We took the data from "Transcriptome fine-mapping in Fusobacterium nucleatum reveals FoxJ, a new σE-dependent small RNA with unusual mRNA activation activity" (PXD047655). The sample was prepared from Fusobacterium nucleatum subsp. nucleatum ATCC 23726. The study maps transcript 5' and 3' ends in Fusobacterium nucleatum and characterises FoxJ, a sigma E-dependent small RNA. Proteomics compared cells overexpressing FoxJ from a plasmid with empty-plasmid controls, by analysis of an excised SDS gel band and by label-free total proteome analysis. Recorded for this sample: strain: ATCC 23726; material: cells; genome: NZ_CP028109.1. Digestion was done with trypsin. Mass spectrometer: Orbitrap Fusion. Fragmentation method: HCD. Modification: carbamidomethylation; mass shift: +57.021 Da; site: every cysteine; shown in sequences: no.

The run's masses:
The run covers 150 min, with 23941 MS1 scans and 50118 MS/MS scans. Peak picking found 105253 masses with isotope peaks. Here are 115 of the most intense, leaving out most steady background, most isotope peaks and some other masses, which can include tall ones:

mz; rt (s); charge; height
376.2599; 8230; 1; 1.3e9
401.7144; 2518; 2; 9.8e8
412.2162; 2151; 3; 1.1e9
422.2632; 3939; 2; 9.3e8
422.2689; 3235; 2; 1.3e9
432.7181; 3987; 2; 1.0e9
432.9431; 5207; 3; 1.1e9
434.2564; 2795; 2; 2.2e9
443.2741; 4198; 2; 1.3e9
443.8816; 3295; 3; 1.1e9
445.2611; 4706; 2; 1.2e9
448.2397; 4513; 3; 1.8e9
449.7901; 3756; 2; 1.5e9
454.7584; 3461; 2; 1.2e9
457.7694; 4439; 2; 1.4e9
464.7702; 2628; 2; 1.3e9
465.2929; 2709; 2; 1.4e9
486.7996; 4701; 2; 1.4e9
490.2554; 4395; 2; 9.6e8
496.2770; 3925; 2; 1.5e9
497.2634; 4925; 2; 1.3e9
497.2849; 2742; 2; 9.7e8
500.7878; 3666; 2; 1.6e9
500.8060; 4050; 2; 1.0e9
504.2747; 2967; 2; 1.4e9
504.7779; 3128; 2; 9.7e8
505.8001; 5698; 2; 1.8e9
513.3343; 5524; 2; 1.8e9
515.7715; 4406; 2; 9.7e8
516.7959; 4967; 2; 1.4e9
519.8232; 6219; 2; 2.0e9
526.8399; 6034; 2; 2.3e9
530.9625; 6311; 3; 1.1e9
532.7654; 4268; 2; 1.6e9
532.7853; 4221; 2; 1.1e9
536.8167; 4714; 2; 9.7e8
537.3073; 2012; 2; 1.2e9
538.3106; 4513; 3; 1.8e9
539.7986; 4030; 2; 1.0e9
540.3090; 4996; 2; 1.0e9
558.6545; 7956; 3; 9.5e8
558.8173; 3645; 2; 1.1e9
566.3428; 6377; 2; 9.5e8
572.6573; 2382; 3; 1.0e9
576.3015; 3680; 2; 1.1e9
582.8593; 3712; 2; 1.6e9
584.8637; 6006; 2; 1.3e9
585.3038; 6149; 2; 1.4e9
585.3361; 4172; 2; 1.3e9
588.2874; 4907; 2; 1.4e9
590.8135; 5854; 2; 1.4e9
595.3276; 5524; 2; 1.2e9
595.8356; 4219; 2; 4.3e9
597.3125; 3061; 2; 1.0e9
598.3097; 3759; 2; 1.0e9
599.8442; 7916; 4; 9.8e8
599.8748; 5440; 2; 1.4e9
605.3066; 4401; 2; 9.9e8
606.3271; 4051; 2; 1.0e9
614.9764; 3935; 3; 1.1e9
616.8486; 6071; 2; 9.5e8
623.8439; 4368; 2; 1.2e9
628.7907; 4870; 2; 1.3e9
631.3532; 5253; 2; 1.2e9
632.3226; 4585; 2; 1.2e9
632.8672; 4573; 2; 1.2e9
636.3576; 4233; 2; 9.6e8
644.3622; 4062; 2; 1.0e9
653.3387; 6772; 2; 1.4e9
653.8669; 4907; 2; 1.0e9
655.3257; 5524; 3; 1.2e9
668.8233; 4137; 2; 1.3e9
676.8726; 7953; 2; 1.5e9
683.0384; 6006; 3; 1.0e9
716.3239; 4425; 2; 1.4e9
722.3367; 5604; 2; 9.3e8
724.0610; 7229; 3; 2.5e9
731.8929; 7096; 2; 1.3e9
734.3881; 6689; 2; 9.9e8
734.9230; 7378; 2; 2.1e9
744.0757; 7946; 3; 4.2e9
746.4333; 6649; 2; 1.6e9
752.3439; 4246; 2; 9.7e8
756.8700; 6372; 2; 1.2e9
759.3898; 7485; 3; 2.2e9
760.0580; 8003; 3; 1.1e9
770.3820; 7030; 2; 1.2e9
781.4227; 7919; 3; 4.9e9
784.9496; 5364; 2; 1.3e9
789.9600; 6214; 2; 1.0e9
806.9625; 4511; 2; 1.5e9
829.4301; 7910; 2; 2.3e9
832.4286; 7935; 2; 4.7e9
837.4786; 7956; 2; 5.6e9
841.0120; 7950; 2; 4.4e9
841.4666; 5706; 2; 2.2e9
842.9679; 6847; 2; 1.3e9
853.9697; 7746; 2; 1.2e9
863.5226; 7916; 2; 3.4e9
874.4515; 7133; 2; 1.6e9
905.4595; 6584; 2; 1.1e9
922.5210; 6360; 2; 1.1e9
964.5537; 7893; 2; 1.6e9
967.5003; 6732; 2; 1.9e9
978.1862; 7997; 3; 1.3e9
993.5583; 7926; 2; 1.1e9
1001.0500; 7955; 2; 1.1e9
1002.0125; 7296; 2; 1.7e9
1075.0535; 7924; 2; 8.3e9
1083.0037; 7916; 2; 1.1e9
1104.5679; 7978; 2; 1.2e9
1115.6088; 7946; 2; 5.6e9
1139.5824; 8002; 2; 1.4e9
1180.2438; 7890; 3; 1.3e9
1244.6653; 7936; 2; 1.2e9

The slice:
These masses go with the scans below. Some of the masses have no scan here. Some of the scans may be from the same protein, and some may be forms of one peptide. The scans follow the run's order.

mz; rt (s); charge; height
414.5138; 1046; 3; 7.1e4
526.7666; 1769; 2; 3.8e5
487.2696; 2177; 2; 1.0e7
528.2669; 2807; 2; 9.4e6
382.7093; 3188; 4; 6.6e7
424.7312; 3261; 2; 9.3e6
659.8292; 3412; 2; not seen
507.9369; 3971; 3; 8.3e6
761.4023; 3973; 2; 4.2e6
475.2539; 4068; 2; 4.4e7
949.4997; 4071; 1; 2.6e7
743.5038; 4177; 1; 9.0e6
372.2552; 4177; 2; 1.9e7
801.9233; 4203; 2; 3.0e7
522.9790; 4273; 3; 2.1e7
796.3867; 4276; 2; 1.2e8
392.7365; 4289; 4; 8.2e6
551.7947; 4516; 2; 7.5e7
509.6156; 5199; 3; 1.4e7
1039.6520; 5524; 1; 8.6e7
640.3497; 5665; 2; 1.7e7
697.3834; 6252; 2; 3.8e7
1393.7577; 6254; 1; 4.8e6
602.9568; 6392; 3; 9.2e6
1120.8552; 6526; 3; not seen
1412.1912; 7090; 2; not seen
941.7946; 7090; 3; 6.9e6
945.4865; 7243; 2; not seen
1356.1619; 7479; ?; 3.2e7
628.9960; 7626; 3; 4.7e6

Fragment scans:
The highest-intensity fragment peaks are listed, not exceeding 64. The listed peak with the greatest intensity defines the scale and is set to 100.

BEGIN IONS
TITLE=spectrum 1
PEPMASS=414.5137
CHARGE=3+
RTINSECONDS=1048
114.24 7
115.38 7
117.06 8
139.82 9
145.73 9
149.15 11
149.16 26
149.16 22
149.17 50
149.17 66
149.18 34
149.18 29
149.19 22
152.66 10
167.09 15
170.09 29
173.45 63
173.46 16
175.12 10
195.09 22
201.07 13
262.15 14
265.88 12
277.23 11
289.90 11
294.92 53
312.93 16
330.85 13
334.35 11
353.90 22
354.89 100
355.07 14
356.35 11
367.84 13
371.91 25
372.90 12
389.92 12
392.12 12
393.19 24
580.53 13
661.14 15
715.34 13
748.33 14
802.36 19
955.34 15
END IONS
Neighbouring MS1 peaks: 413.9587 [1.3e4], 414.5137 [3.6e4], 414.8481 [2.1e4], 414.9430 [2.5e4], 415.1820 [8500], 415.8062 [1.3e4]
Proposed sequence: NMGHSGQHMSR (fairly confident, 85%)
Protein: ATP--cob(I)alamin adenosyltransferase (HMPREF0397_1337, D5RDQ2)
Peak assignments: 393.19 y(3) | 802.36 y(7) | 262.15 y(2) | 715.34 y(6) | 175.12 y(1)

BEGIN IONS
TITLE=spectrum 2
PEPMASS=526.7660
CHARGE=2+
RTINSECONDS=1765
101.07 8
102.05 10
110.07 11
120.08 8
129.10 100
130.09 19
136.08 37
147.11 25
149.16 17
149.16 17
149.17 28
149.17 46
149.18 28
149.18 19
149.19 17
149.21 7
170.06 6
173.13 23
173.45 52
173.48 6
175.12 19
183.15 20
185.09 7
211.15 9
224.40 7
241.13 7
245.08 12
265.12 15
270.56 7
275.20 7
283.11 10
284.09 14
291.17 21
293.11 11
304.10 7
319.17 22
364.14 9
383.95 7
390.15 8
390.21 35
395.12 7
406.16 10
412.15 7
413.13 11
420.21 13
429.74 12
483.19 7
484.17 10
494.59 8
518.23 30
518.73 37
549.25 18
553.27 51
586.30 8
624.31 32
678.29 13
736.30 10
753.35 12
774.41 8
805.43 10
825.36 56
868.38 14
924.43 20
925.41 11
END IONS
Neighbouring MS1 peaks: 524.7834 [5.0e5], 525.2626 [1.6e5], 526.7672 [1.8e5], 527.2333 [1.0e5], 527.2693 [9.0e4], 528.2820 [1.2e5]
Proposed sequence: KVFEEESGK (confident, 99%)
Protein: ATP--cob(I)alamin adenosyltransferase (HMPREF0397_1337, D5RDQ2)
Peak assignments: 129.10 y(1)-H2O | 825.36 y(7) | 147.11 y(1) | 291.17 y(3) | 924.43 y(8) | 130.09 y(1)-NH3 | 549.25 y(5) | 678.29 y(6) | 420.21 y(4) | 102.05 imm(E) | 211.15 b(2)-NH3 | 120.08 imm(F)

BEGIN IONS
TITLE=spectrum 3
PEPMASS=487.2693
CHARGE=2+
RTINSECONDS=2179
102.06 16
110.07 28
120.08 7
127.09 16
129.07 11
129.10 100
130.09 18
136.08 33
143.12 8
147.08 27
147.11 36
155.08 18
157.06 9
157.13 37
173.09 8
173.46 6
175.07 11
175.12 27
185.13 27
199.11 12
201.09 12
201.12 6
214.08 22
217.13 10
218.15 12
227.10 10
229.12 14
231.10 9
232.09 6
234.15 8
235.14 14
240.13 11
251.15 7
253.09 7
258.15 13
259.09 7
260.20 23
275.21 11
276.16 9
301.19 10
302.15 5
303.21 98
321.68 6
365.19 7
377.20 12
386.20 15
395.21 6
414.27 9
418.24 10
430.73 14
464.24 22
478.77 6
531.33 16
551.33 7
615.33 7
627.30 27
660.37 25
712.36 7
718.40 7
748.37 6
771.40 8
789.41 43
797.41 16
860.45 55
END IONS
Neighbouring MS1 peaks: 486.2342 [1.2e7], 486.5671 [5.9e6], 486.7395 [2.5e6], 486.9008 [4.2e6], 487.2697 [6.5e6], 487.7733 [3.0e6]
Proposed sequence: IAEELDKR (confident, 99%)
Protein: Lipoprotein (HMPREF0397_0988, D5RCQ3)
Peak assignments: 303.21 y(2) | 860.45 y(7) | 789.41 y(6) | 157.13 a(2) | 185.13 b(2) | 175.12 y(1) | 660.37 y(5) | 531.33 y(4) | 102.06 imm(E) | 386.20 y(6)-H2O^2+ | 430.73 y(7)^2+ | 418.24 y(3) | 771.40 y(6)-H2O | 395.21 y(6)^2+ | 321.68 y(5)-H2O^2+

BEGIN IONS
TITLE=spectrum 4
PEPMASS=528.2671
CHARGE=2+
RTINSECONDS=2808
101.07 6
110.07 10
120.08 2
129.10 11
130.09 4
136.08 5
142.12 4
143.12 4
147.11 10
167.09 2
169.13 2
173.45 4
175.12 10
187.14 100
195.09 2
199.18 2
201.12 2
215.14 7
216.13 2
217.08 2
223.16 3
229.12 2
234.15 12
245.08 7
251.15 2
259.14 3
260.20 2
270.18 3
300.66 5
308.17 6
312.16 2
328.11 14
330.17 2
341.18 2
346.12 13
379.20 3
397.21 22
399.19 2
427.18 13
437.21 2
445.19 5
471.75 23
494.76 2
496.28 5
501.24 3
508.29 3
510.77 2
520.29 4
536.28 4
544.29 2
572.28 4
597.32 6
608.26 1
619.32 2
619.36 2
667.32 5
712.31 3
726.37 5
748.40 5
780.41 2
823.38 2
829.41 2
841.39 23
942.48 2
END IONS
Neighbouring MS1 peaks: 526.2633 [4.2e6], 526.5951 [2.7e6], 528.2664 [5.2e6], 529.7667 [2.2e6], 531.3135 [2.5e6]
Proposed sequence: TIDETVYSK (confident, 99%)
Protein: ATP--cob(I)alamin adenosyltransferase (HMPREF0397_1337, D5RDQ2)
Peak assignments: 187.14 a(2) | 841.39 y(7) | 397.21 y(3) | 328.11 internal DET-H2O | 346.12 internal DET | 234.15 y(2) | 129.10 y(1)-H2O | 147.11 y(1) | 215.14 b(2) | 245.08 internal DE | 597.32 y(5) | 445.19 internal DETV | 496.28 y(4) | 136.08 imm(Y) | 726.37 y(6) | 130.09 y(1)-NH3 | 379.20 y(3)-H2O | 216.13 y(2)-H2O | 823.38 y(7)-H2O | 330.17 b(3) | 312.16 b(3)-H2O | 229.12 internal ID | 201.12 internal TV | 217.08 internal DE-CO

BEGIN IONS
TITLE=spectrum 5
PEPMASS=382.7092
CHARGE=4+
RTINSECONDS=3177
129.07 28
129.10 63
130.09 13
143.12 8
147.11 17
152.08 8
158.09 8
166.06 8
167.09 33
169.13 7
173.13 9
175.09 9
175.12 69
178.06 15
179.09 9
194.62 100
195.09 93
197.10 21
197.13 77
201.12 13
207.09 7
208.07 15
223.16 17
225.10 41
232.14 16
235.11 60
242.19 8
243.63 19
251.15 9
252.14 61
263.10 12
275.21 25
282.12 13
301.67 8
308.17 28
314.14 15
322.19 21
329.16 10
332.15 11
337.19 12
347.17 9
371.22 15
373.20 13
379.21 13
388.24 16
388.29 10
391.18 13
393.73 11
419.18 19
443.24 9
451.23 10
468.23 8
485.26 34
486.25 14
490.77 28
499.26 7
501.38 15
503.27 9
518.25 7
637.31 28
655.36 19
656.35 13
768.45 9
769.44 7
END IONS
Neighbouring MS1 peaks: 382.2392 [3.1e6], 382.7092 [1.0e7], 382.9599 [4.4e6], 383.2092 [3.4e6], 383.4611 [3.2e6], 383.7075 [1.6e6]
Proposed sequence: not identified

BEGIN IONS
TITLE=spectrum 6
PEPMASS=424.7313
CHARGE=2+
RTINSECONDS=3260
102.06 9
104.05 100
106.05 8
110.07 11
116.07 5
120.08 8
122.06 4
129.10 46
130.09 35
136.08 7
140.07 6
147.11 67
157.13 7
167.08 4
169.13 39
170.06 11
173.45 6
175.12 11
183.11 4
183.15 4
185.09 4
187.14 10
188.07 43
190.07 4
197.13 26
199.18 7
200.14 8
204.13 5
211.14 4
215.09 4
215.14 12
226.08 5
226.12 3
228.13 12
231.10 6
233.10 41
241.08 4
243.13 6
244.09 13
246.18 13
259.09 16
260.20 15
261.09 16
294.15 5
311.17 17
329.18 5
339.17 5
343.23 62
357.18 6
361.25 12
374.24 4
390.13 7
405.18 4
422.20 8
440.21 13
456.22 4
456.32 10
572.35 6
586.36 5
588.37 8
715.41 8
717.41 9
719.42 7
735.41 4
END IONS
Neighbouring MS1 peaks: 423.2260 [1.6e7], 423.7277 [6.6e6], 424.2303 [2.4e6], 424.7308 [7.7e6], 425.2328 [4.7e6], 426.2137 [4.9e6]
Proposed sequence: MENLTIK (confident, 98%)
Protein: ATP--cob(I)alamin adenosyltransferase (HMPREF0397_1337, D5RDQ2)
Peak assignments: 104.05 imm(M) | 147.11 y(1) | 343.23 y(3)-H2O | 129.10 y(1)-H2O | 233.10 a(2) | 130.09 y(1)-NH3 | 197.13 internal LT-H2O | 311.17 internal NLT-H2O | 261.09 b(2) | 260.20 y(2) | 244.09 internal EN | 228.13 internal NL | 361.25 y(3) | 215.14 internal LT | 456.32 y(4)-H2O | 187.14 internal LT-CO | 717.41 y(6) | 102.06 imm(E) | 588.37 y(5) | 200.14 internal NL-CO | 357.18 internal ENL | 329.18 internal NLT | 226.08 internal EN-H2O | 339.17 internal ENL-H2O

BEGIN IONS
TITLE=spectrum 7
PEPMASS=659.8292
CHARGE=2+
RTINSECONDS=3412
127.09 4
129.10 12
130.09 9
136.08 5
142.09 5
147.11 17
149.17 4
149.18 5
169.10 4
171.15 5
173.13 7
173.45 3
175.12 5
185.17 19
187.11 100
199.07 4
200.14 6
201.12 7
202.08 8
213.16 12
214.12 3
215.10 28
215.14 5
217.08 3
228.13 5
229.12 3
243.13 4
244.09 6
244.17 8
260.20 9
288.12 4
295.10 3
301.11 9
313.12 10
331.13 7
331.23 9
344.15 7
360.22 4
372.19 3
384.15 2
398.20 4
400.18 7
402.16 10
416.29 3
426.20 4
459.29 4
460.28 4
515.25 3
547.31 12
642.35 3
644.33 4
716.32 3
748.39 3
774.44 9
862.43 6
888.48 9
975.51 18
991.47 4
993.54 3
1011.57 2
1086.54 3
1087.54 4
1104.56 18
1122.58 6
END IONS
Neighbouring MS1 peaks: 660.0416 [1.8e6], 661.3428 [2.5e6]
Proposed sequence: DVESNINSEAIK (confident, 99%)
Protein: ATP--cob(I)alamin adenosyltransferase (HMPREF0397_1337, D5RDQ2)
Peak assignments: 187.11 a(2) | 215.10 b(2) | 1104.56 y(10) | 975.51 y(9) | 147.11 y(1) | 547.31 y(5) | 129.10 y(1)-H2O | 402.16 internal NSEA | 313.12 internal ESN-H2O | 331.23 y(3) | 888.48 y(8) | 130.09 y(1)-NH3 | 774.44 y(7) | 260.20 y(2) | 202.08 internal SN | 331.13 internal ESN | 344.15 b(3) | 201.12 internal VE-CO | 200.14 internal NI-CO | 228.13 internal NI | 199.07 internal ES-H2O | 288.12 internal SEA | 644.33 y(6)-NH3 | 1087.54 y(10)-NH3 | 460.28 y(4) | 229.12 internal VE | 1086.54 y(10)-H2O | 217.08 internal ES

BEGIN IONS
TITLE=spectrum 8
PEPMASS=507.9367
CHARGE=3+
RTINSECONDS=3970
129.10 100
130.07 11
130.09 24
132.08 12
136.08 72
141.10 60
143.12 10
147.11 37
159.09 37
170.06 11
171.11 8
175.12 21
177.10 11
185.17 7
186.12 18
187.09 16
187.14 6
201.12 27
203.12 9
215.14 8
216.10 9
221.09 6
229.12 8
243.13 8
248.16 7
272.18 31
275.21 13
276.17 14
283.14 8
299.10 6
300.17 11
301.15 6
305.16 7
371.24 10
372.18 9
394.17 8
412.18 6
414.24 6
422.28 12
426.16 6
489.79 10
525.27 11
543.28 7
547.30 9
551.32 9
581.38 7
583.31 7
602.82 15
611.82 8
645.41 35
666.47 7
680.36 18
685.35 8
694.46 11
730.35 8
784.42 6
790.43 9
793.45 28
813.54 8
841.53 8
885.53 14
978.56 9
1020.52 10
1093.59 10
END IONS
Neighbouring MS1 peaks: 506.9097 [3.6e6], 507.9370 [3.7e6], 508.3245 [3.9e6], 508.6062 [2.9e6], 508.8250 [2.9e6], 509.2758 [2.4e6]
Proposed sequence: LWEDGKLEEFKK (fairly confident, 95%)
Protein: ATP--cob(I)alamin adenosyltransferase (HMPREF0397_1337, D5RDQ2)
Peak assignments: 129.10 y(1)-H2O | 147.11 y(1) | 159.09 imm(W) | 272.18 a(2) | 793.45 y(6) | 130.09 y(1)-NH3 | 680.36 y(5) | 602.82 y(10)-H2O^2+ | 275.21 y(2) | 422.28 y(3) | 300.17 b(2) | 1093.59 y(9) | 489.79 y(8)^2+ | 551.32 y(4) | 372.18 internal LEE | 547.30 y(9)^2+ | 978.56 y(8) | 611.82 y(10)^2+ | 301.15 internal DGK | 414.24 internal DGKL

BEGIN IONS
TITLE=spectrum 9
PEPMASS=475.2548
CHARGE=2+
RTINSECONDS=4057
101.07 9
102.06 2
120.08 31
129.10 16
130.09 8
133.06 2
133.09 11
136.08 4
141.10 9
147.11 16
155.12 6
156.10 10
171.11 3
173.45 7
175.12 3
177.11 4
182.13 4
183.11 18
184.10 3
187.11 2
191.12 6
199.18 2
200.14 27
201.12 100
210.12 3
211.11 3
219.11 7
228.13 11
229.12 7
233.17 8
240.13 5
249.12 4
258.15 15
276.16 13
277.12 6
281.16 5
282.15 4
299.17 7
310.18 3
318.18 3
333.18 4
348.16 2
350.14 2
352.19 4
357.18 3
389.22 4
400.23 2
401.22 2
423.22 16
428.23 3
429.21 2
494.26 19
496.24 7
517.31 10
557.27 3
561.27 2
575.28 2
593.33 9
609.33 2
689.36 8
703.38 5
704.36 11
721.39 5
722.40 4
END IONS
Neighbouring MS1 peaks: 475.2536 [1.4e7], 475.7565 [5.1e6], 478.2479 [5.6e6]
Proposed sequence: DIQVAFEK (confident, 99%)
Protein: Lipoprotein (HMPREF0397_0988, D5RCQ3)
Peak assignments: 201.12 a(2) | 120.08 imm(F) | 200.14 internal QV-CO | 494.26 y(4) | 147.11 y(1) | 129.10 y(1)-H2O | 423.22 y(3) | 258.15 y(2)-H2O | 276.16 y(2) | 228.13 internal QV | 704.36 y(6)-NH3 | 593.33 y(5) | 101.07 imm(Q) | 130.09 y(1)-NH3 | 229.12 b(2) | 299.17 internal QVA | 219.11 internal AF | 277.12 internal FE | 191.12 internal AF-CO | 721.39 y(6) | 703.38 y(6)-H2O | 352.19 y(6)-H2O^2+ | 249.12 internal FE-CO | 357.18 b(3) | 211.11 b(2)-H2O | 318.18 internal VAF | 171.11 internal VA | 102.06 imm(E) | 348.16 internal AFE

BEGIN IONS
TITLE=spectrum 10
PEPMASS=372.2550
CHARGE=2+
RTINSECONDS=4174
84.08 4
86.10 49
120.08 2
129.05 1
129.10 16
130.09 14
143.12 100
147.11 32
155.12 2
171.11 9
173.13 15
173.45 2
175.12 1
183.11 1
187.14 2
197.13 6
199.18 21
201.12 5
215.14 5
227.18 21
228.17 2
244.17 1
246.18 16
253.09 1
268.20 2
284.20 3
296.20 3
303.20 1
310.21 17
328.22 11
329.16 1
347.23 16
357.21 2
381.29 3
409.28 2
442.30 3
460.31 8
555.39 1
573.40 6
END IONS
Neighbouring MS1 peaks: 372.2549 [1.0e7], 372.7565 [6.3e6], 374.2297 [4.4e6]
Proposed sequence: GILLTVK (confident, 98%)
Protein: Flavin reductase like domain-containing protein (HMPREF0397_0012, D5R9X7)
Peak assignments: 143.12 a(2) | 86.10 imm(L/I) | 147.11 y(1) | 199.18 internal IL-CO | 227.18 internal IL | 310.21 internal LLT-H2O | 246.18 y(2) | 129.10 y(1)-H2O | 347.23 y(3) | 173.13 internal TV-CO | 130.09 y(1)-NH3 | 328.22 internal LLT | 171.11 b(2) | 460.31 y(4) | 573.40 y(5) | 197.13 internal LT-H2O | 215.14 internal LT | 201.12 internal TV | 84.08 imm(K-NH3) | 284.20 b(3) | 442.30 y(4)-H2O | 187.14 internal LT-CO | 228.17 y(2)-H2O | 183.11 internal TV-H2O | 555.39 y(5)-H2O

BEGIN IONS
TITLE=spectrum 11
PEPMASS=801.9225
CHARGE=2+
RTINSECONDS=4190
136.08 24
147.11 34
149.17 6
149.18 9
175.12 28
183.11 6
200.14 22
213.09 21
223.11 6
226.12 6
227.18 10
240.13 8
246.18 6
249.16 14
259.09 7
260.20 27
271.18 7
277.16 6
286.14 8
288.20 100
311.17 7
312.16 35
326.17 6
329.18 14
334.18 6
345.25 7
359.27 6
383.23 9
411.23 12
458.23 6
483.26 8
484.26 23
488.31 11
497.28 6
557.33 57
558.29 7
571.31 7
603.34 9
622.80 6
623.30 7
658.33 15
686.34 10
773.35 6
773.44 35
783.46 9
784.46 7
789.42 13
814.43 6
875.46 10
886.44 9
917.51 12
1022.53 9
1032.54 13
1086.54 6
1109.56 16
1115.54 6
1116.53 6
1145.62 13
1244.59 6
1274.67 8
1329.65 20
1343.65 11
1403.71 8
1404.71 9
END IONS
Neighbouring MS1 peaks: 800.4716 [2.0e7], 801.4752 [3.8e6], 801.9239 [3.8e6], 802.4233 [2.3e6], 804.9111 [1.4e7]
Proposed sequence: AKEELDKWDEVIK (confident, 99%)
Protein: Lipoprotein (HMPREF0397_0988, D5RCQ3)
Peak assignments: 312.16 b(3)-NH3 | 147.11 y(1) | 260.20 y(2) | 200.14 b(2) | 329.18 b(3) | 789.42 y(6) | 1032.54 y(8) | 1145.62 y(9) | 917.51 y(7) | 488.31 y(4) | 1343.65 b(11) | 686.34 b(6) | 603.34 y(5) | 1404.71 y(11) 13C | 1274.67 y(10) | 1403.71 y(11) | 311.17 b(3)-H2O | 623.30 b(10)^2+ 13C | 571.31 b(5) | 1244.59 b(10) | 622.80 b(10)^2+ | 359.27 y(3) | 183.11 b(2)-NH3 | 814.43 b(7) | 1115.54 b(9) | 458.23 b(4)

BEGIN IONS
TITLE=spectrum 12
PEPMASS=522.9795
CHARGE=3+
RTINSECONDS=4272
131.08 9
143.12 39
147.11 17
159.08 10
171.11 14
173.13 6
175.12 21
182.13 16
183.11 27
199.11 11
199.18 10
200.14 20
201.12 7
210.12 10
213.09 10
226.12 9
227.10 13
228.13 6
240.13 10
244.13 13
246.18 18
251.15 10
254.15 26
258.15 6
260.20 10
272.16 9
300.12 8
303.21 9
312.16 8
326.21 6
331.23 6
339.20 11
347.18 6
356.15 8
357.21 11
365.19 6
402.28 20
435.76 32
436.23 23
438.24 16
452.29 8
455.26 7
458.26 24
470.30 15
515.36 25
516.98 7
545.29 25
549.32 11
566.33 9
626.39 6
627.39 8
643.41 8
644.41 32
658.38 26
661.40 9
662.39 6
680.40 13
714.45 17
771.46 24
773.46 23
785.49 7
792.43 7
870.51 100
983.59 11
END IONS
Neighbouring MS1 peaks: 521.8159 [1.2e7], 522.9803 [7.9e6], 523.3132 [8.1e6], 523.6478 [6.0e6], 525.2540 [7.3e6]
Proposed sequence: QVLDKLPEEIVKR (confident, 99%)
Protein: Flavin reductase like domain-containing protein (HMPREF0397_0012, D5R9X7)
Peak assignments: 870.51 y(7) | 435.76 y(7)^2+ | 644.41 y(5) | 515.36 y(4) | 773.46 y(6) | 175.12 y(1) | 200.14 a(2) | 402.28 y(3) | 438.24 b(4)-H2O | 470.30 internal LDKL | 680.40 b(6)-NH3 | 983.59 y(8) | 357.21 internal LDK | 210.12 b(2)-H2O | 566.33 b(5)-H2O | 661.40 y(11)-H2O^2+ | 303.21 y(2) | 627.39 y(5)-NH3 | 356.15 internal PEE | 516.98 precursor-H2O^3+ | 228.13 b(2) | 626.39 y(5)-H2O
Likely also present: ASILISPDVK (2+, m/z 521.81): 147.11 y(1) | 159.08 b(2) | 246.18 y(2) | 272.16 b(3) | 458.26 y(4) | 545.29 y(5) | 658.38 y(6) | 771.46 y(7)

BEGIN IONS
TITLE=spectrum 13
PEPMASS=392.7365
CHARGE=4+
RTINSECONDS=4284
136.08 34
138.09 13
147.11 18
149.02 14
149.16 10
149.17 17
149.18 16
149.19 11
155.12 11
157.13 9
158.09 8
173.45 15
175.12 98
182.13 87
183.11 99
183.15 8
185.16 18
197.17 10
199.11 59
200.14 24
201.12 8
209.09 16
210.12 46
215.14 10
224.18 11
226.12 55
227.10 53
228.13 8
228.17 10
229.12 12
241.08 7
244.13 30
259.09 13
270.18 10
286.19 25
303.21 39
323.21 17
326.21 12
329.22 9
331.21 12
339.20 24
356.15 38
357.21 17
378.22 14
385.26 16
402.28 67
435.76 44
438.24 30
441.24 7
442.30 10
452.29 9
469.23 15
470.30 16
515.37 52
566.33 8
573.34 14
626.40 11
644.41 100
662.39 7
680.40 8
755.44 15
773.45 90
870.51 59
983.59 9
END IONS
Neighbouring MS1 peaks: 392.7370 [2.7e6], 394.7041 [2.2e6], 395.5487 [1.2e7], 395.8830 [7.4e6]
Proposed sequence: QVLDKLPEEIVKR selected as M+1 (confident, 99%)
Protein: Flavin reductase like domain-containing protein (HMPREF0397_0012, D5R9X7)
Peak assignments: 644.41 y(5) | 175.12 y(1) | 773.45 y(6) | 402.28 y(3) | 870.51 y(7) | 199.11 internal PE-CO | 227.10 internal PE | 515.37 y(4) | 210.12 b(2)-H2O | 435.76 y(7)^2+ | 303.21 y(2) | 356.15 internal PEE | 244.13 internal DK | 438.24 b(4)-H2O | 286.19 y(2)-NH3 | 200.14 a(2) | 357.21 internal LDK | 323.21 b(3)-H2O | 470.30 internal LDKL | 385.26 y(3)-NH3 | 209.09 internal PE-H2O | 469.23 internal LPEE | 755.44 y(6)-H2O | 378.22 y(6)-H2O^2+ | 259.09 internal EE | 229.12 internal LD | 626.40 y(5)-H2O | 228.17 internal VK | 983.59 y(8) | 158.09 y(1)-NH3 | 566.33 b(5)-H2O | 201.12 internal LD-CO | 228.13 b(2) | 680.40 b(6)-NH3 | 241.08 internal EE-H2O

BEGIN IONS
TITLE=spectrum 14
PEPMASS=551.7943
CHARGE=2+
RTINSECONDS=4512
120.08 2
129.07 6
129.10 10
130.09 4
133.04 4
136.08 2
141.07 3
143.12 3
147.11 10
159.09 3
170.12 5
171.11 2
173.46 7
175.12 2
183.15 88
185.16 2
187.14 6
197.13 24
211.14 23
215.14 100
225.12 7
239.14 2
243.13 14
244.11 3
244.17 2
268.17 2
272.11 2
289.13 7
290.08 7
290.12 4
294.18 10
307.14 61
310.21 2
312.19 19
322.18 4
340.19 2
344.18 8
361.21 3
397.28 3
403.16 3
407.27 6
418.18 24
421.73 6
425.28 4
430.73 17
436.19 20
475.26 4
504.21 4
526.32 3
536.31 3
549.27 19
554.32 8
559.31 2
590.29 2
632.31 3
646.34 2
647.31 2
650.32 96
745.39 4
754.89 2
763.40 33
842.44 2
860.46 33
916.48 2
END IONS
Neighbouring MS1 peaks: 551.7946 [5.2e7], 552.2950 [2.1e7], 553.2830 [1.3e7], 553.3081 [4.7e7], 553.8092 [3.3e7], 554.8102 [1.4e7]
Proposed sequence: ELPITLECK (confident, 99%)
Protein: Flavin reductase like domain-containing protein (HMPREF0397_0012, D5R9X7)
Peak assignments: 215.14 a(2) | 650.32 y(5) | 183.15 internal LP-CO | 307.14 y(2) | 860.46 y(7) | 763.40 y(6) | 418.18 y(3)-H2O | 211.14 internal LP | 436.19 y(3) | 312.19 a(3) | 549.27 y(4) | 430.73 y(7)^2+ | 243.13 b(2) | 129.10 y(1)-H2O | 147.11 y(1) | 344.18 internal TLE | 554.32 b(5) | 290.08 internal EC | 225.12 b(2)-H2O | 289.13 y(2)-H2O | 421.73 y(7)-H2O^2+ | 130.09 y(1)-NH3 | 425.28 internal LPIT | 322.18 b(3)-H2O | 504.21 internal TLEC | 133.04 imm(C(cam)) | 745.39 y(6)-H2O | 290.12 y(2)-NH3 | 403.16 internal LEC | 536.31 b(5)-H2O | 632.31 y(5)-H2O | 526.32 a(5) | 340.19 b(3) | 842.44 y(7)-H2O

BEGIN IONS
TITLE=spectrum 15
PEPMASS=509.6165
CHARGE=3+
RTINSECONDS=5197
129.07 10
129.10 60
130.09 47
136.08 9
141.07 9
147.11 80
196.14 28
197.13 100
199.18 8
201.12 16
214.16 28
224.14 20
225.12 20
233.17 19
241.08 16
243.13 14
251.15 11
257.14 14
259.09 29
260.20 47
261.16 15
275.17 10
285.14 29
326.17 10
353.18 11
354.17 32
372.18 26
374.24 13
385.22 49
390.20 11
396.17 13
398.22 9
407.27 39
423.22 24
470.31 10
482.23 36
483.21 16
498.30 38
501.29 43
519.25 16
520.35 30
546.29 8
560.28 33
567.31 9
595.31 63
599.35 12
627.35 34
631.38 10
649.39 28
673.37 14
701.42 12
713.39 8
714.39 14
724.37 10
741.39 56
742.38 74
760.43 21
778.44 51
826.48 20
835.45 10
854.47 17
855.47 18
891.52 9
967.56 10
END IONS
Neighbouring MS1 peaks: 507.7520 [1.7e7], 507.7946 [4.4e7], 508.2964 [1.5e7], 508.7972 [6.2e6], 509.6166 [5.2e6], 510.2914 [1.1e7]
Proposed sequence: RVEIENLIHFEK (confident, 99%)
Protein: ATP--cob(I)alamin adenosyltransferase (HMPREF0397_1337, D5RDQ2)
Peak assignments: 147.11 y(1) | 129.10 y(1)-H2O | 741.39 b(6) | 385.22 b(3) | 130.09 y(1)-NH3 | 498.30 b(4) | 627.35 b(5) | 560.28 y(4) | 354.17 internal EIE-H2O | 372.18 internal EIE | 423.22 y(3) | 826.48 a(7) | 855.47 b(7) 13C | 854.47 b(7) | 673.37 y(5) | 599.35 a(5) | 470.31 a(4) | 967.56 b(8) | 724.37 b(6)-NH3 | 398.22 internal IHF | 713.39 a(6)

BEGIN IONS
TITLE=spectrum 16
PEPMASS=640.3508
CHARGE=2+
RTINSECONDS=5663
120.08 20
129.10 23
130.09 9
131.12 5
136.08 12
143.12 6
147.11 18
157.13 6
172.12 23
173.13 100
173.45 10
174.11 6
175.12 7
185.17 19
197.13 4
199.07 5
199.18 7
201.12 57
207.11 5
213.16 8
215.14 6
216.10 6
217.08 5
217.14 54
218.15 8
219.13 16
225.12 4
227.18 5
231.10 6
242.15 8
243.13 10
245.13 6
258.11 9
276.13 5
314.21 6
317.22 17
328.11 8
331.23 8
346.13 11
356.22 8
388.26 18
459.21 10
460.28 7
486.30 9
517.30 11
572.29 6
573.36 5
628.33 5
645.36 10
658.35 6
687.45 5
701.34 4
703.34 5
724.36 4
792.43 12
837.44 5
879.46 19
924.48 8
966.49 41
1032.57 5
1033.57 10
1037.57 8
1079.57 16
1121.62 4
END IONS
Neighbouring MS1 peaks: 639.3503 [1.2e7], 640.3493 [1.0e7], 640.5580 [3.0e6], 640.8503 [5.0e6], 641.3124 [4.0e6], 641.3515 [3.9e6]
Proposed sequence: SLLSSFQEAGIK (confident, 99%)
Protein: ATP--cob(I)alamin adenosyltransferase (HMPREF0397_1337, D5RDQ2)
Peak assignments: 173.13 a(2) | 201.12 b(2) | 966.49 y(9) | 129.10 y(1)-H2O | 120.08 imm(F) | 879.46 y(8) | 388.26 y(4) | 147.11 y(1) | 317.22 y(3) | 1079.57 y(10) | 792.43 y(7) | 517.30 y(5) | 645.36 y(6) | 130.09 y(1)-NH3 | 258.11 internal QE | 242.15 internal AGI | 199.18 internal LL-CO | 314.21 b(3) | 628.33 y(6)-NH3 | 276.13 internal FQ | 227.18 internal LL

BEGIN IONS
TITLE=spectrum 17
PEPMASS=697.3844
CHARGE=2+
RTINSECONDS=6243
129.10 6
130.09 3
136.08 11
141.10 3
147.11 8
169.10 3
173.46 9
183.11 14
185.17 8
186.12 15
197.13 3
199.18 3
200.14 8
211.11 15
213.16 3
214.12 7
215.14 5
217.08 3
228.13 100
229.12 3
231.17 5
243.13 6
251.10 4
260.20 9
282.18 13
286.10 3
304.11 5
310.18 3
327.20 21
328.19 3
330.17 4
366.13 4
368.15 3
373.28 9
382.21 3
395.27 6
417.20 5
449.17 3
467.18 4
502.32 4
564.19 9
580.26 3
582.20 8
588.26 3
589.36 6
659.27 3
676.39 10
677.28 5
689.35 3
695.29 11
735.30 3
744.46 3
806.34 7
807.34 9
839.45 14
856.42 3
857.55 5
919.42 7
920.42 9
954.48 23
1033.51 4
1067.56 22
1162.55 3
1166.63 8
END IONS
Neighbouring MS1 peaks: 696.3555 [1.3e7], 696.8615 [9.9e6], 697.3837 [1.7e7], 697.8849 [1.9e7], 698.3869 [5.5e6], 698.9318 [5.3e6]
Proposed sequence: INVLDYSSEILK (confident, 99%)
Protein: Flavin reductase like domain-containing protein (HMPREF0397_0012, D5R9X7)
Peak assignments: 228.13 b(2) | 954.48 y(8) | 1067.56 y(9) | 327.20 b(3) | 211.11 b(2)-NH3 | 839.45 y(7) | 136.08 imm(Y) | 676.39 y(6) | 260.20 y(2) | 373.28 y(3) | 200.14 a(2) | 147.11 y(1) | 185.17 internal VL-CO | 1166.63 y(10) | 214.12 internal NV | 129.10 y(1)-H2O | 243.13 internal EI | 589.36 y(5) | 304.11 internal SSE | 417.20 internal SSEI | 215.14 internal EI-CO | 467.18 internal YSSE | 251.10 internal YS | 366.13 internal DYS | 330.17 internal SEI | 502.32 y(4) | 130.09 y(1)-NH3 | 328.19 internal VLD | 286.10 internal SSE-H2O | 217.08 internal SE | 310.18 b(3)-NH3 | 213.16 internal VL | 229.12 internal LD
Likely also present: KGDSAEM(+15.99)AIIELV (2+, m/z 696.36): 186.12 b(2) | 231.17 y(2) | 588.26 b(6) | 735.30 b(7) | 806.34 b(8) | 919.42 b(9)

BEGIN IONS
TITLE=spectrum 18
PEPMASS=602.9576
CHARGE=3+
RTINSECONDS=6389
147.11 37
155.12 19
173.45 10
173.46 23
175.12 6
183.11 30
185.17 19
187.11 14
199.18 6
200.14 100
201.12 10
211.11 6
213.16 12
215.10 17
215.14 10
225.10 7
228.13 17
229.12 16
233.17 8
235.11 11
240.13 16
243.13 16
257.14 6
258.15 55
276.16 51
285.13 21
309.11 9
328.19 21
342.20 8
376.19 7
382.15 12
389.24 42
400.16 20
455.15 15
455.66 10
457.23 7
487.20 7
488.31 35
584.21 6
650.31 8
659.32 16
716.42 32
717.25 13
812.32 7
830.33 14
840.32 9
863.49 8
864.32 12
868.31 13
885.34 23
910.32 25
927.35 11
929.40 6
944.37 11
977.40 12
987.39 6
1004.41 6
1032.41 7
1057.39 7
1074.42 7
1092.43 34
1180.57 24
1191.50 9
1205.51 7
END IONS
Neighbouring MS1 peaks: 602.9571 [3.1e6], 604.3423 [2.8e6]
Proposed sequence: NLDFHSDDFLDVIEK (confident, 99%)
Protein: ATP--cob(I)alamin adenosyltransferase (HMPREF0397_1337, D5RDQ2)
Peak assignments: 200.14 a(2) | 258.15 y(2)-H2O | 276.16 y(2) | 389.24 y(3) | 147.11 y(1) | 488.31 y(4) | 716.42 y(6) | 1180.57 y(10) | 285.13 internal FH | 328.19 internal LDV | 400.16 internal DFH | 185.17 internal VI-CO | 215.10 internal DV | 228.13 b(2) | 229.12 internal LD | 659.32 y(11)^2+ | 243.13 internal IE | 455.15 internal HSDD | 187.11 internal DV-CO | 213.16 internal VI | 944.37 b(8) | 927.35 b(8)-NH3 | 215.14 internal IE-CO | 201.12 internal LD-CO | 863.49 y(7) | 342.20 internal VIE | 650.31 y(11)-H2O^2+ | 487.20 internal DFHS | 376.19 internal LDF | 1074.42 b(9)-NH3 | 812.32 b(7)-NH3 | 457.23 internal DVIE | 225.10 internal HS | 211.11 b(2)-NH3 | 257.14 internal FH-CO

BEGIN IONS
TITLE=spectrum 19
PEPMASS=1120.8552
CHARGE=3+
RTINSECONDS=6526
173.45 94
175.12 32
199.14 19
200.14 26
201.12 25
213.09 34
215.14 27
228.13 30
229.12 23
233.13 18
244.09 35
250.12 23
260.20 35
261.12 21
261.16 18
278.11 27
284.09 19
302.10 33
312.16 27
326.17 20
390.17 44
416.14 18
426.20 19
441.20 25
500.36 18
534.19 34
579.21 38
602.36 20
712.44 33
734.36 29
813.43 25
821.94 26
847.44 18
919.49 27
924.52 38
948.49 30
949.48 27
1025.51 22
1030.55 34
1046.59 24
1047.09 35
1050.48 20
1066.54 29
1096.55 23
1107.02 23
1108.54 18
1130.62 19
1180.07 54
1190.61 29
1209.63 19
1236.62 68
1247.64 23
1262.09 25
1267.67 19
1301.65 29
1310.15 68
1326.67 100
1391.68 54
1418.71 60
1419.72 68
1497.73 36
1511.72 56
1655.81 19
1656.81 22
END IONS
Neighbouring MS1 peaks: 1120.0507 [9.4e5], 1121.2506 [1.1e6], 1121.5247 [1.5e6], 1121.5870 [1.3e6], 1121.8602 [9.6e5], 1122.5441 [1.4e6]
Proposed sequence: DGENYYFLTNEEQDINREIEREDIDLK (fairly confident, 90%)
Protein: ATP--cob(I)alamin adenosyltransferase (HMPREF0397_1337, D5RDQ2)
Peak assignments: 1236.62 y(20)^2+ | 1310.15 y(21)^2+ | 1391.68 y(22)^2+ | 1180.07 y(19)^2+ | 579.21 b(5) | 260.20 y(2) | 302.10 b(3) | 1301.65 y(21)-NH3^2+ | 821.94 y(13)^2+ | 813.43 y(13)-NH3^2+ | 1130.62 y(9) | 284.09 b(3)-H2O | 416.14 b(4)

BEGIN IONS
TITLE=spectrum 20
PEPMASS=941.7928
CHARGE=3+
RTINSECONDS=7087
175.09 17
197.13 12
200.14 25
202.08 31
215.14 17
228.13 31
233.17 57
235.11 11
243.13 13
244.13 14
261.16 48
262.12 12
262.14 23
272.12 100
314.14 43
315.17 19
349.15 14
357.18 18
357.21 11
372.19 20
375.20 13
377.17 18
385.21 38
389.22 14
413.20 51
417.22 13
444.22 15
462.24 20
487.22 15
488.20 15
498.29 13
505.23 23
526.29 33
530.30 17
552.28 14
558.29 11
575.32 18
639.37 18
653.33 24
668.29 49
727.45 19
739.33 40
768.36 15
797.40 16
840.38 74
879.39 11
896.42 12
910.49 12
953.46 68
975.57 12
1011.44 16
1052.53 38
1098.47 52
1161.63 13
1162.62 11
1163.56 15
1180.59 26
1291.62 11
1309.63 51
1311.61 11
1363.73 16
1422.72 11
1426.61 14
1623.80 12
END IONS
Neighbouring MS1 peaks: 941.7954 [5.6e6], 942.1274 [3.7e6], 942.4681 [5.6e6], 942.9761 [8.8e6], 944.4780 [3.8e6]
Proposed sequence: AAEIPTDVILFNIDNVSDQDTYQNK (confident, 99%)
Protein: ATP--cob(I)alamin adenosyltransferase (HMPREF0397_1337, D5RDQ2)
Peak assignments: 272.12 b(3) | 1098.47 y(9) | 413.20 internal PTDV | 261.16 y(2) | 314.14 internal PTD | 385.21 b(4) | 526.29 internal PTDVI | 653.33 y(5) | 372.19 y(3)-NH3 | 639.37 internal PTDVIL | 1011.44 y(8) | 797.40 b(8) | 768.36 y(6) | 552.28 y(4) | 1426.61 y(12) | 244.13 a(3) | 389.22 y(3) | 375.20 internal LFN | 896.42 y(7) | 910.49 b(9) | 357.21 a(4) | 879.39 y(7)-NH3

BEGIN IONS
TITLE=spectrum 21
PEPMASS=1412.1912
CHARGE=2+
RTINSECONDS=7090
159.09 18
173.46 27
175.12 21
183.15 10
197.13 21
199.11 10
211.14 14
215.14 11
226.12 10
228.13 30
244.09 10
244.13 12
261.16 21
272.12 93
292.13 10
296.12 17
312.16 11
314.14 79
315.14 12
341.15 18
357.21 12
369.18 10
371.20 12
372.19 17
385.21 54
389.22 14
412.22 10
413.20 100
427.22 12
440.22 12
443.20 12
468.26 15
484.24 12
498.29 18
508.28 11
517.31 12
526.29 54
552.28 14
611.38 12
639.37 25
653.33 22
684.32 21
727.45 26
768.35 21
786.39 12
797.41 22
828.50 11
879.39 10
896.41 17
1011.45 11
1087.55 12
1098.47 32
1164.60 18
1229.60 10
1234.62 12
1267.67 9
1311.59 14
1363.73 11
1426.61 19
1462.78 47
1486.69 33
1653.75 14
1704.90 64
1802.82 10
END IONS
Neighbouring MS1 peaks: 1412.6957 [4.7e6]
The same neutral mass as scan 20, in a different charge state and at about the same time. The peaks in common include that scan's y(3), y(4), y(5), y(6), y(7), y(8), y(9) and y(12).
Proposed sequence: AAEIPTDVILFNIDNVSDQDTYQNK (confident, 99%)
Protein: ATP--cob(I)alamin adenosyltransferase (HMPREF0397_1337, D5RDQ2)
Peak assignments: 413.20 internal PTDV | 272.12 b(3) | 314.14 internal PTD | 385.21 b(4) | 526.29 internal PTDVI | 1098.47 y(9) | 639.37 internal PTDVIL | 797.41 b(8) | 653.33 y(5) | 768.35 y(6) | 261.16 y(2) | 1426.61 y(12) | 296.12 internal PTD-H2O | 372.19 y(3)-NH3 | 896.41 y(7) | 1653.75 y(14) | 552.28 y(4) | 389.22 y(3) | 1311.59 y(11) | 427.22 internal IPTD | 357.21 a(4) | 244.13 a(3) | 371.20 y(3)-H2O | 1011.45 y(8) | 879.39 y(7)-NH3 | 1267.67 b(12)-NH3

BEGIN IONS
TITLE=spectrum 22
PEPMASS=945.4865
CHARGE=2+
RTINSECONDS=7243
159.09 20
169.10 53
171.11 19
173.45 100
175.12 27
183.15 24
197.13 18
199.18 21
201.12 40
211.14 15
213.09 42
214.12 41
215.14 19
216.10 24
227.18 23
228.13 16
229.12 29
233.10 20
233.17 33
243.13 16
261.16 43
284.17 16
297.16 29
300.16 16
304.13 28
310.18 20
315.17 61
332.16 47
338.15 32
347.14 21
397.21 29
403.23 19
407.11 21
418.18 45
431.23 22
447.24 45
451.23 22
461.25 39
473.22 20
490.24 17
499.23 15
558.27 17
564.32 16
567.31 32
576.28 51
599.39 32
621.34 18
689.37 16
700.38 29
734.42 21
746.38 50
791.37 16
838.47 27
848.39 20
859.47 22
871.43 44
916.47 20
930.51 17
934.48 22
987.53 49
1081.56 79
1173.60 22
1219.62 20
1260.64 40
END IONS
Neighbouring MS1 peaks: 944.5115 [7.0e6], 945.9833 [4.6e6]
Proposed sequence: VNTMAISWGALGIEWNK (confident, 99%)
Protein: Flavin reductase like domain-containing protein (HMPREF0397_0012, D5R9X7)
Peak assignments: 315.17 b(3) | 576.28 y(4) | 746.38 y(6) | 987.53 y(9) | 418.18 internal NTMA | 447.24 y(3) | 261.16 y(2) | 214.12 b(2) | 1260.64 y(11) | 297.16 b(3)-H2O | 304.13 internal TMA | 1173.60 y(10) | 859.47 y(7) | 347.14 internal NTM | 159.09 imm(W) | 930.51 y(8) | 558.27 y(4)-H2O | 300.16 internal GIE | 689.37 y(5) | 499.23 b(5)-H2O

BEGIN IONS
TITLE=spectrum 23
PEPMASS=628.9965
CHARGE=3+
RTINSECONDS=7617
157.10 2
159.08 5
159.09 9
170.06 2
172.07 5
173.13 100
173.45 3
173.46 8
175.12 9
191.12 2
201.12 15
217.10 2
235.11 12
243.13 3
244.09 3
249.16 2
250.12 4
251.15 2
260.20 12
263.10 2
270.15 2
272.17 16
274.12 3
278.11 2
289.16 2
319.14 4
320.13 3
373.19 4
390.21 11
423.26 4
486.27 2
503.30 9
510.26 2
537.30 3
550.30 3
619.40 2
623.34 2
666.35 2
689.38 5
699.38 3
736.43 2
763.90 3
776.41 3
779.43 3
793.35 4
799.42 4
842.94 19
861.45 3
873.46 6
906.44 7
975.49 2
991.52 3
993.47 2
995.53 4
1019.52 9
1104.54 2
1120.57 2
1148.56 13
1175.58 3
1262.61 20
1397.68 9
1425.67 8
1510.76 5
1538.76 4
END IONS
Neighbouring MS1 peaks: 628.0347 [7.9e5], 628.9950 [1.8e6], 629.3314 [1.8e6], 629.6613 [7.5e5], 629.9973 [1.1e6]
Proposed sequence: SISAESFRDILENYLK (confident, 99%)
Protein: ATP--cob(I)alamin adenosyltransferase (HMPREF0397_1337, D5RDQ2)
Peak assignments: 173.13 a(2) | 842.94 y(14)^2+ | 201.12 b(2) | 260.20 y(2) | 235.11 internal SF | 159.08 internal SA | 799.42 y(13)^2+ | 423.26 y(3) | 250.12 internal NY-CO | 537.30 y(4) | 779.43 y(6) | 763.90 y(12)^2+ | 244.09 internal EN | 243.13 internal LE | 699.38 y(11)^2+ | 666.35 y(5) | 278.11 internal NY | 993.47 b(9) | 270.15 b(3)-H2O | 217.10 internal SF-H2O

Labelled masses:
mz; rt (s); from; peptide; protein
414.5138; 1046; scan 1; NMGHSGQHMSR; ATP--cob(I)alamin adenosyltransferase (D5RDQ2)
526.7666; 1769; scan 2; KVFEEESGK; ATP--cob(I)alamin adenosyltransferase (D5RDQ2)
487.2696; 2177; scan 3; IAEELDKR; Lipoprotein (D5RCQ3)
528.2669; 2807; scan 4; TIDETVYSK; ATP--cob(I)alamin adenosyltransferase (D5RDQ2)
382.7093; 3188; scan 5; no label; -
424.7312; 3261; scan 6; MENLTIK; ATP--cob(I)alamin adenosyltransferase (D5RDQ2)
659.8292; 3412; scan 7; DVESNINSEAIK; ATP--cob(I)alamin adenosyltransferase (D5RDQ2)
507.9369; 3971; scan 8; LWEDGKLEEFKK; ATP--cob(I)alamin adenosyltransferase (D5RDQ2)
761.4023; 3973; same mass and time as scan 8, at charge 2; LWEDGKLEEFKK; ATP--cob(I)alamin adenosyltransferase (D5RDQ2)
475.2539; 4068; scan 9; DIQVAFEK; Lipoprotein (D5RCQ3)
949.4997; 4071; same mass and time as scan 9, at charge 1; DIQVAFEK; Lipoprotein (D5RCQ3)
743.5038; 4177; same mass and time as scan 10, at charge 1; GILLTVK; Flavin reductase like domain-containing protein (D5R9X7)
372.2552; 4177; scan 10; GILLTVK; Flavin reductase like domain-containing protein (D5R9X7)
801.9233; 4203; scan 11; AKEELDKWDEVIK; Lipoprotein (D5RCQ3)
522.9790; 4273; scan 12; QVLDKLPEEIVKR; Flavin reductase like domain-containing protein (D5R9X7)
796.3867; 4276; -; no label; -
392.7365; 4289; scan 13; QVLDKLPEEIVKR selected as M+1; Flavin reductase like domain-containing protein (D5R9X7)
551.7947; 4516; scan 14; ELPITLECK; Flavin reductase like domain-containing protein (D5R9X7)
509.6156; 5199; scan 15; RVEIENLIHFEK; ATP--cob(I)alamin adenosyltransferase (D5RDQ2)
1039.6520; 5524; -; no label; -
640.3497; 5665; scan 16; SLLSSFQEAGIK; ATP--cob(I)alamin adenosyltransferase (D5RDQ2)
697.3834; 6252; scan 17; INVLDYSSEILK; Flavin reductase like domain-containing protein (D5R9X7)
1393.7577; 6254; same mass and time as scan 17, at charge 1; INVLDYSSEILK; Flavin reductase like domain-containing protein (D5R9X7)
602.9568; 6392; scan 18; NLDFHSDDFLDVIEK; ATP--cob(I)alamin adenosyltransferase (D5RDQ2)
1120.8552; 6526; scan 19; DGENYYFLTNEEQDINREIEREDIDLK; ATP--cob(I)alamin adenosyltransferase (D5RDQ2)
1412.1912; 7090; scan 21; AAEIPTDVILFNIDNVSDQDTYQNK; ATP--cob(I)alamin adenosyltransferase (D5RDQ2)
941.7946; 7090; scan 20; AAEIPTDVILFNIDNVSDQDTYQNK; ATP--cob(I)alamin adenosyltransferase (D5RDQ2)
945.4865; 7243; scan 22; VNTMAISWGALGIEWNK; Flavin reductase like domain-containing protein (D5R9X7)
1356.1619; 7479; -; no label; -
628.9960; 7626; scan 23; SISAESFRDILENYLK; ATP--cob(I)alamin adenosyltransferase (D5RDQ2)

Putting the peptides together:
- Scans 1, 2, 4, 6, 7, 8, 15, 16, 18, 19, 20, 21 and 23: 12 peptides of ATP--cob(I)alamin adenosyltransferase (HMPREF0397_1337, D5RDQ2). These scans cover residues 1-7, 120-144, 175-194, 202-216, 236-251, 364-375, 411-421, 425-436, 538-564, 598-606 and 772-783 of its 1250 residues.
- Scans 3, 9 and 11: 3 peptides of Lipoprotein (HMPREF0397_0988, D5RCQ3). These scans cover residues 51-58, 65-72 and 80-92 of its 98 residues.
- Scans 10, 12, 13, 14, 17 and 22: 5 peptides of Flavin reductase like domain-containing protein (HMPREF0397_0012, D5R9X7). These scans cover residues 6-17, 22-28, 33-49, 120-128 and 135-147 of its 180 residues.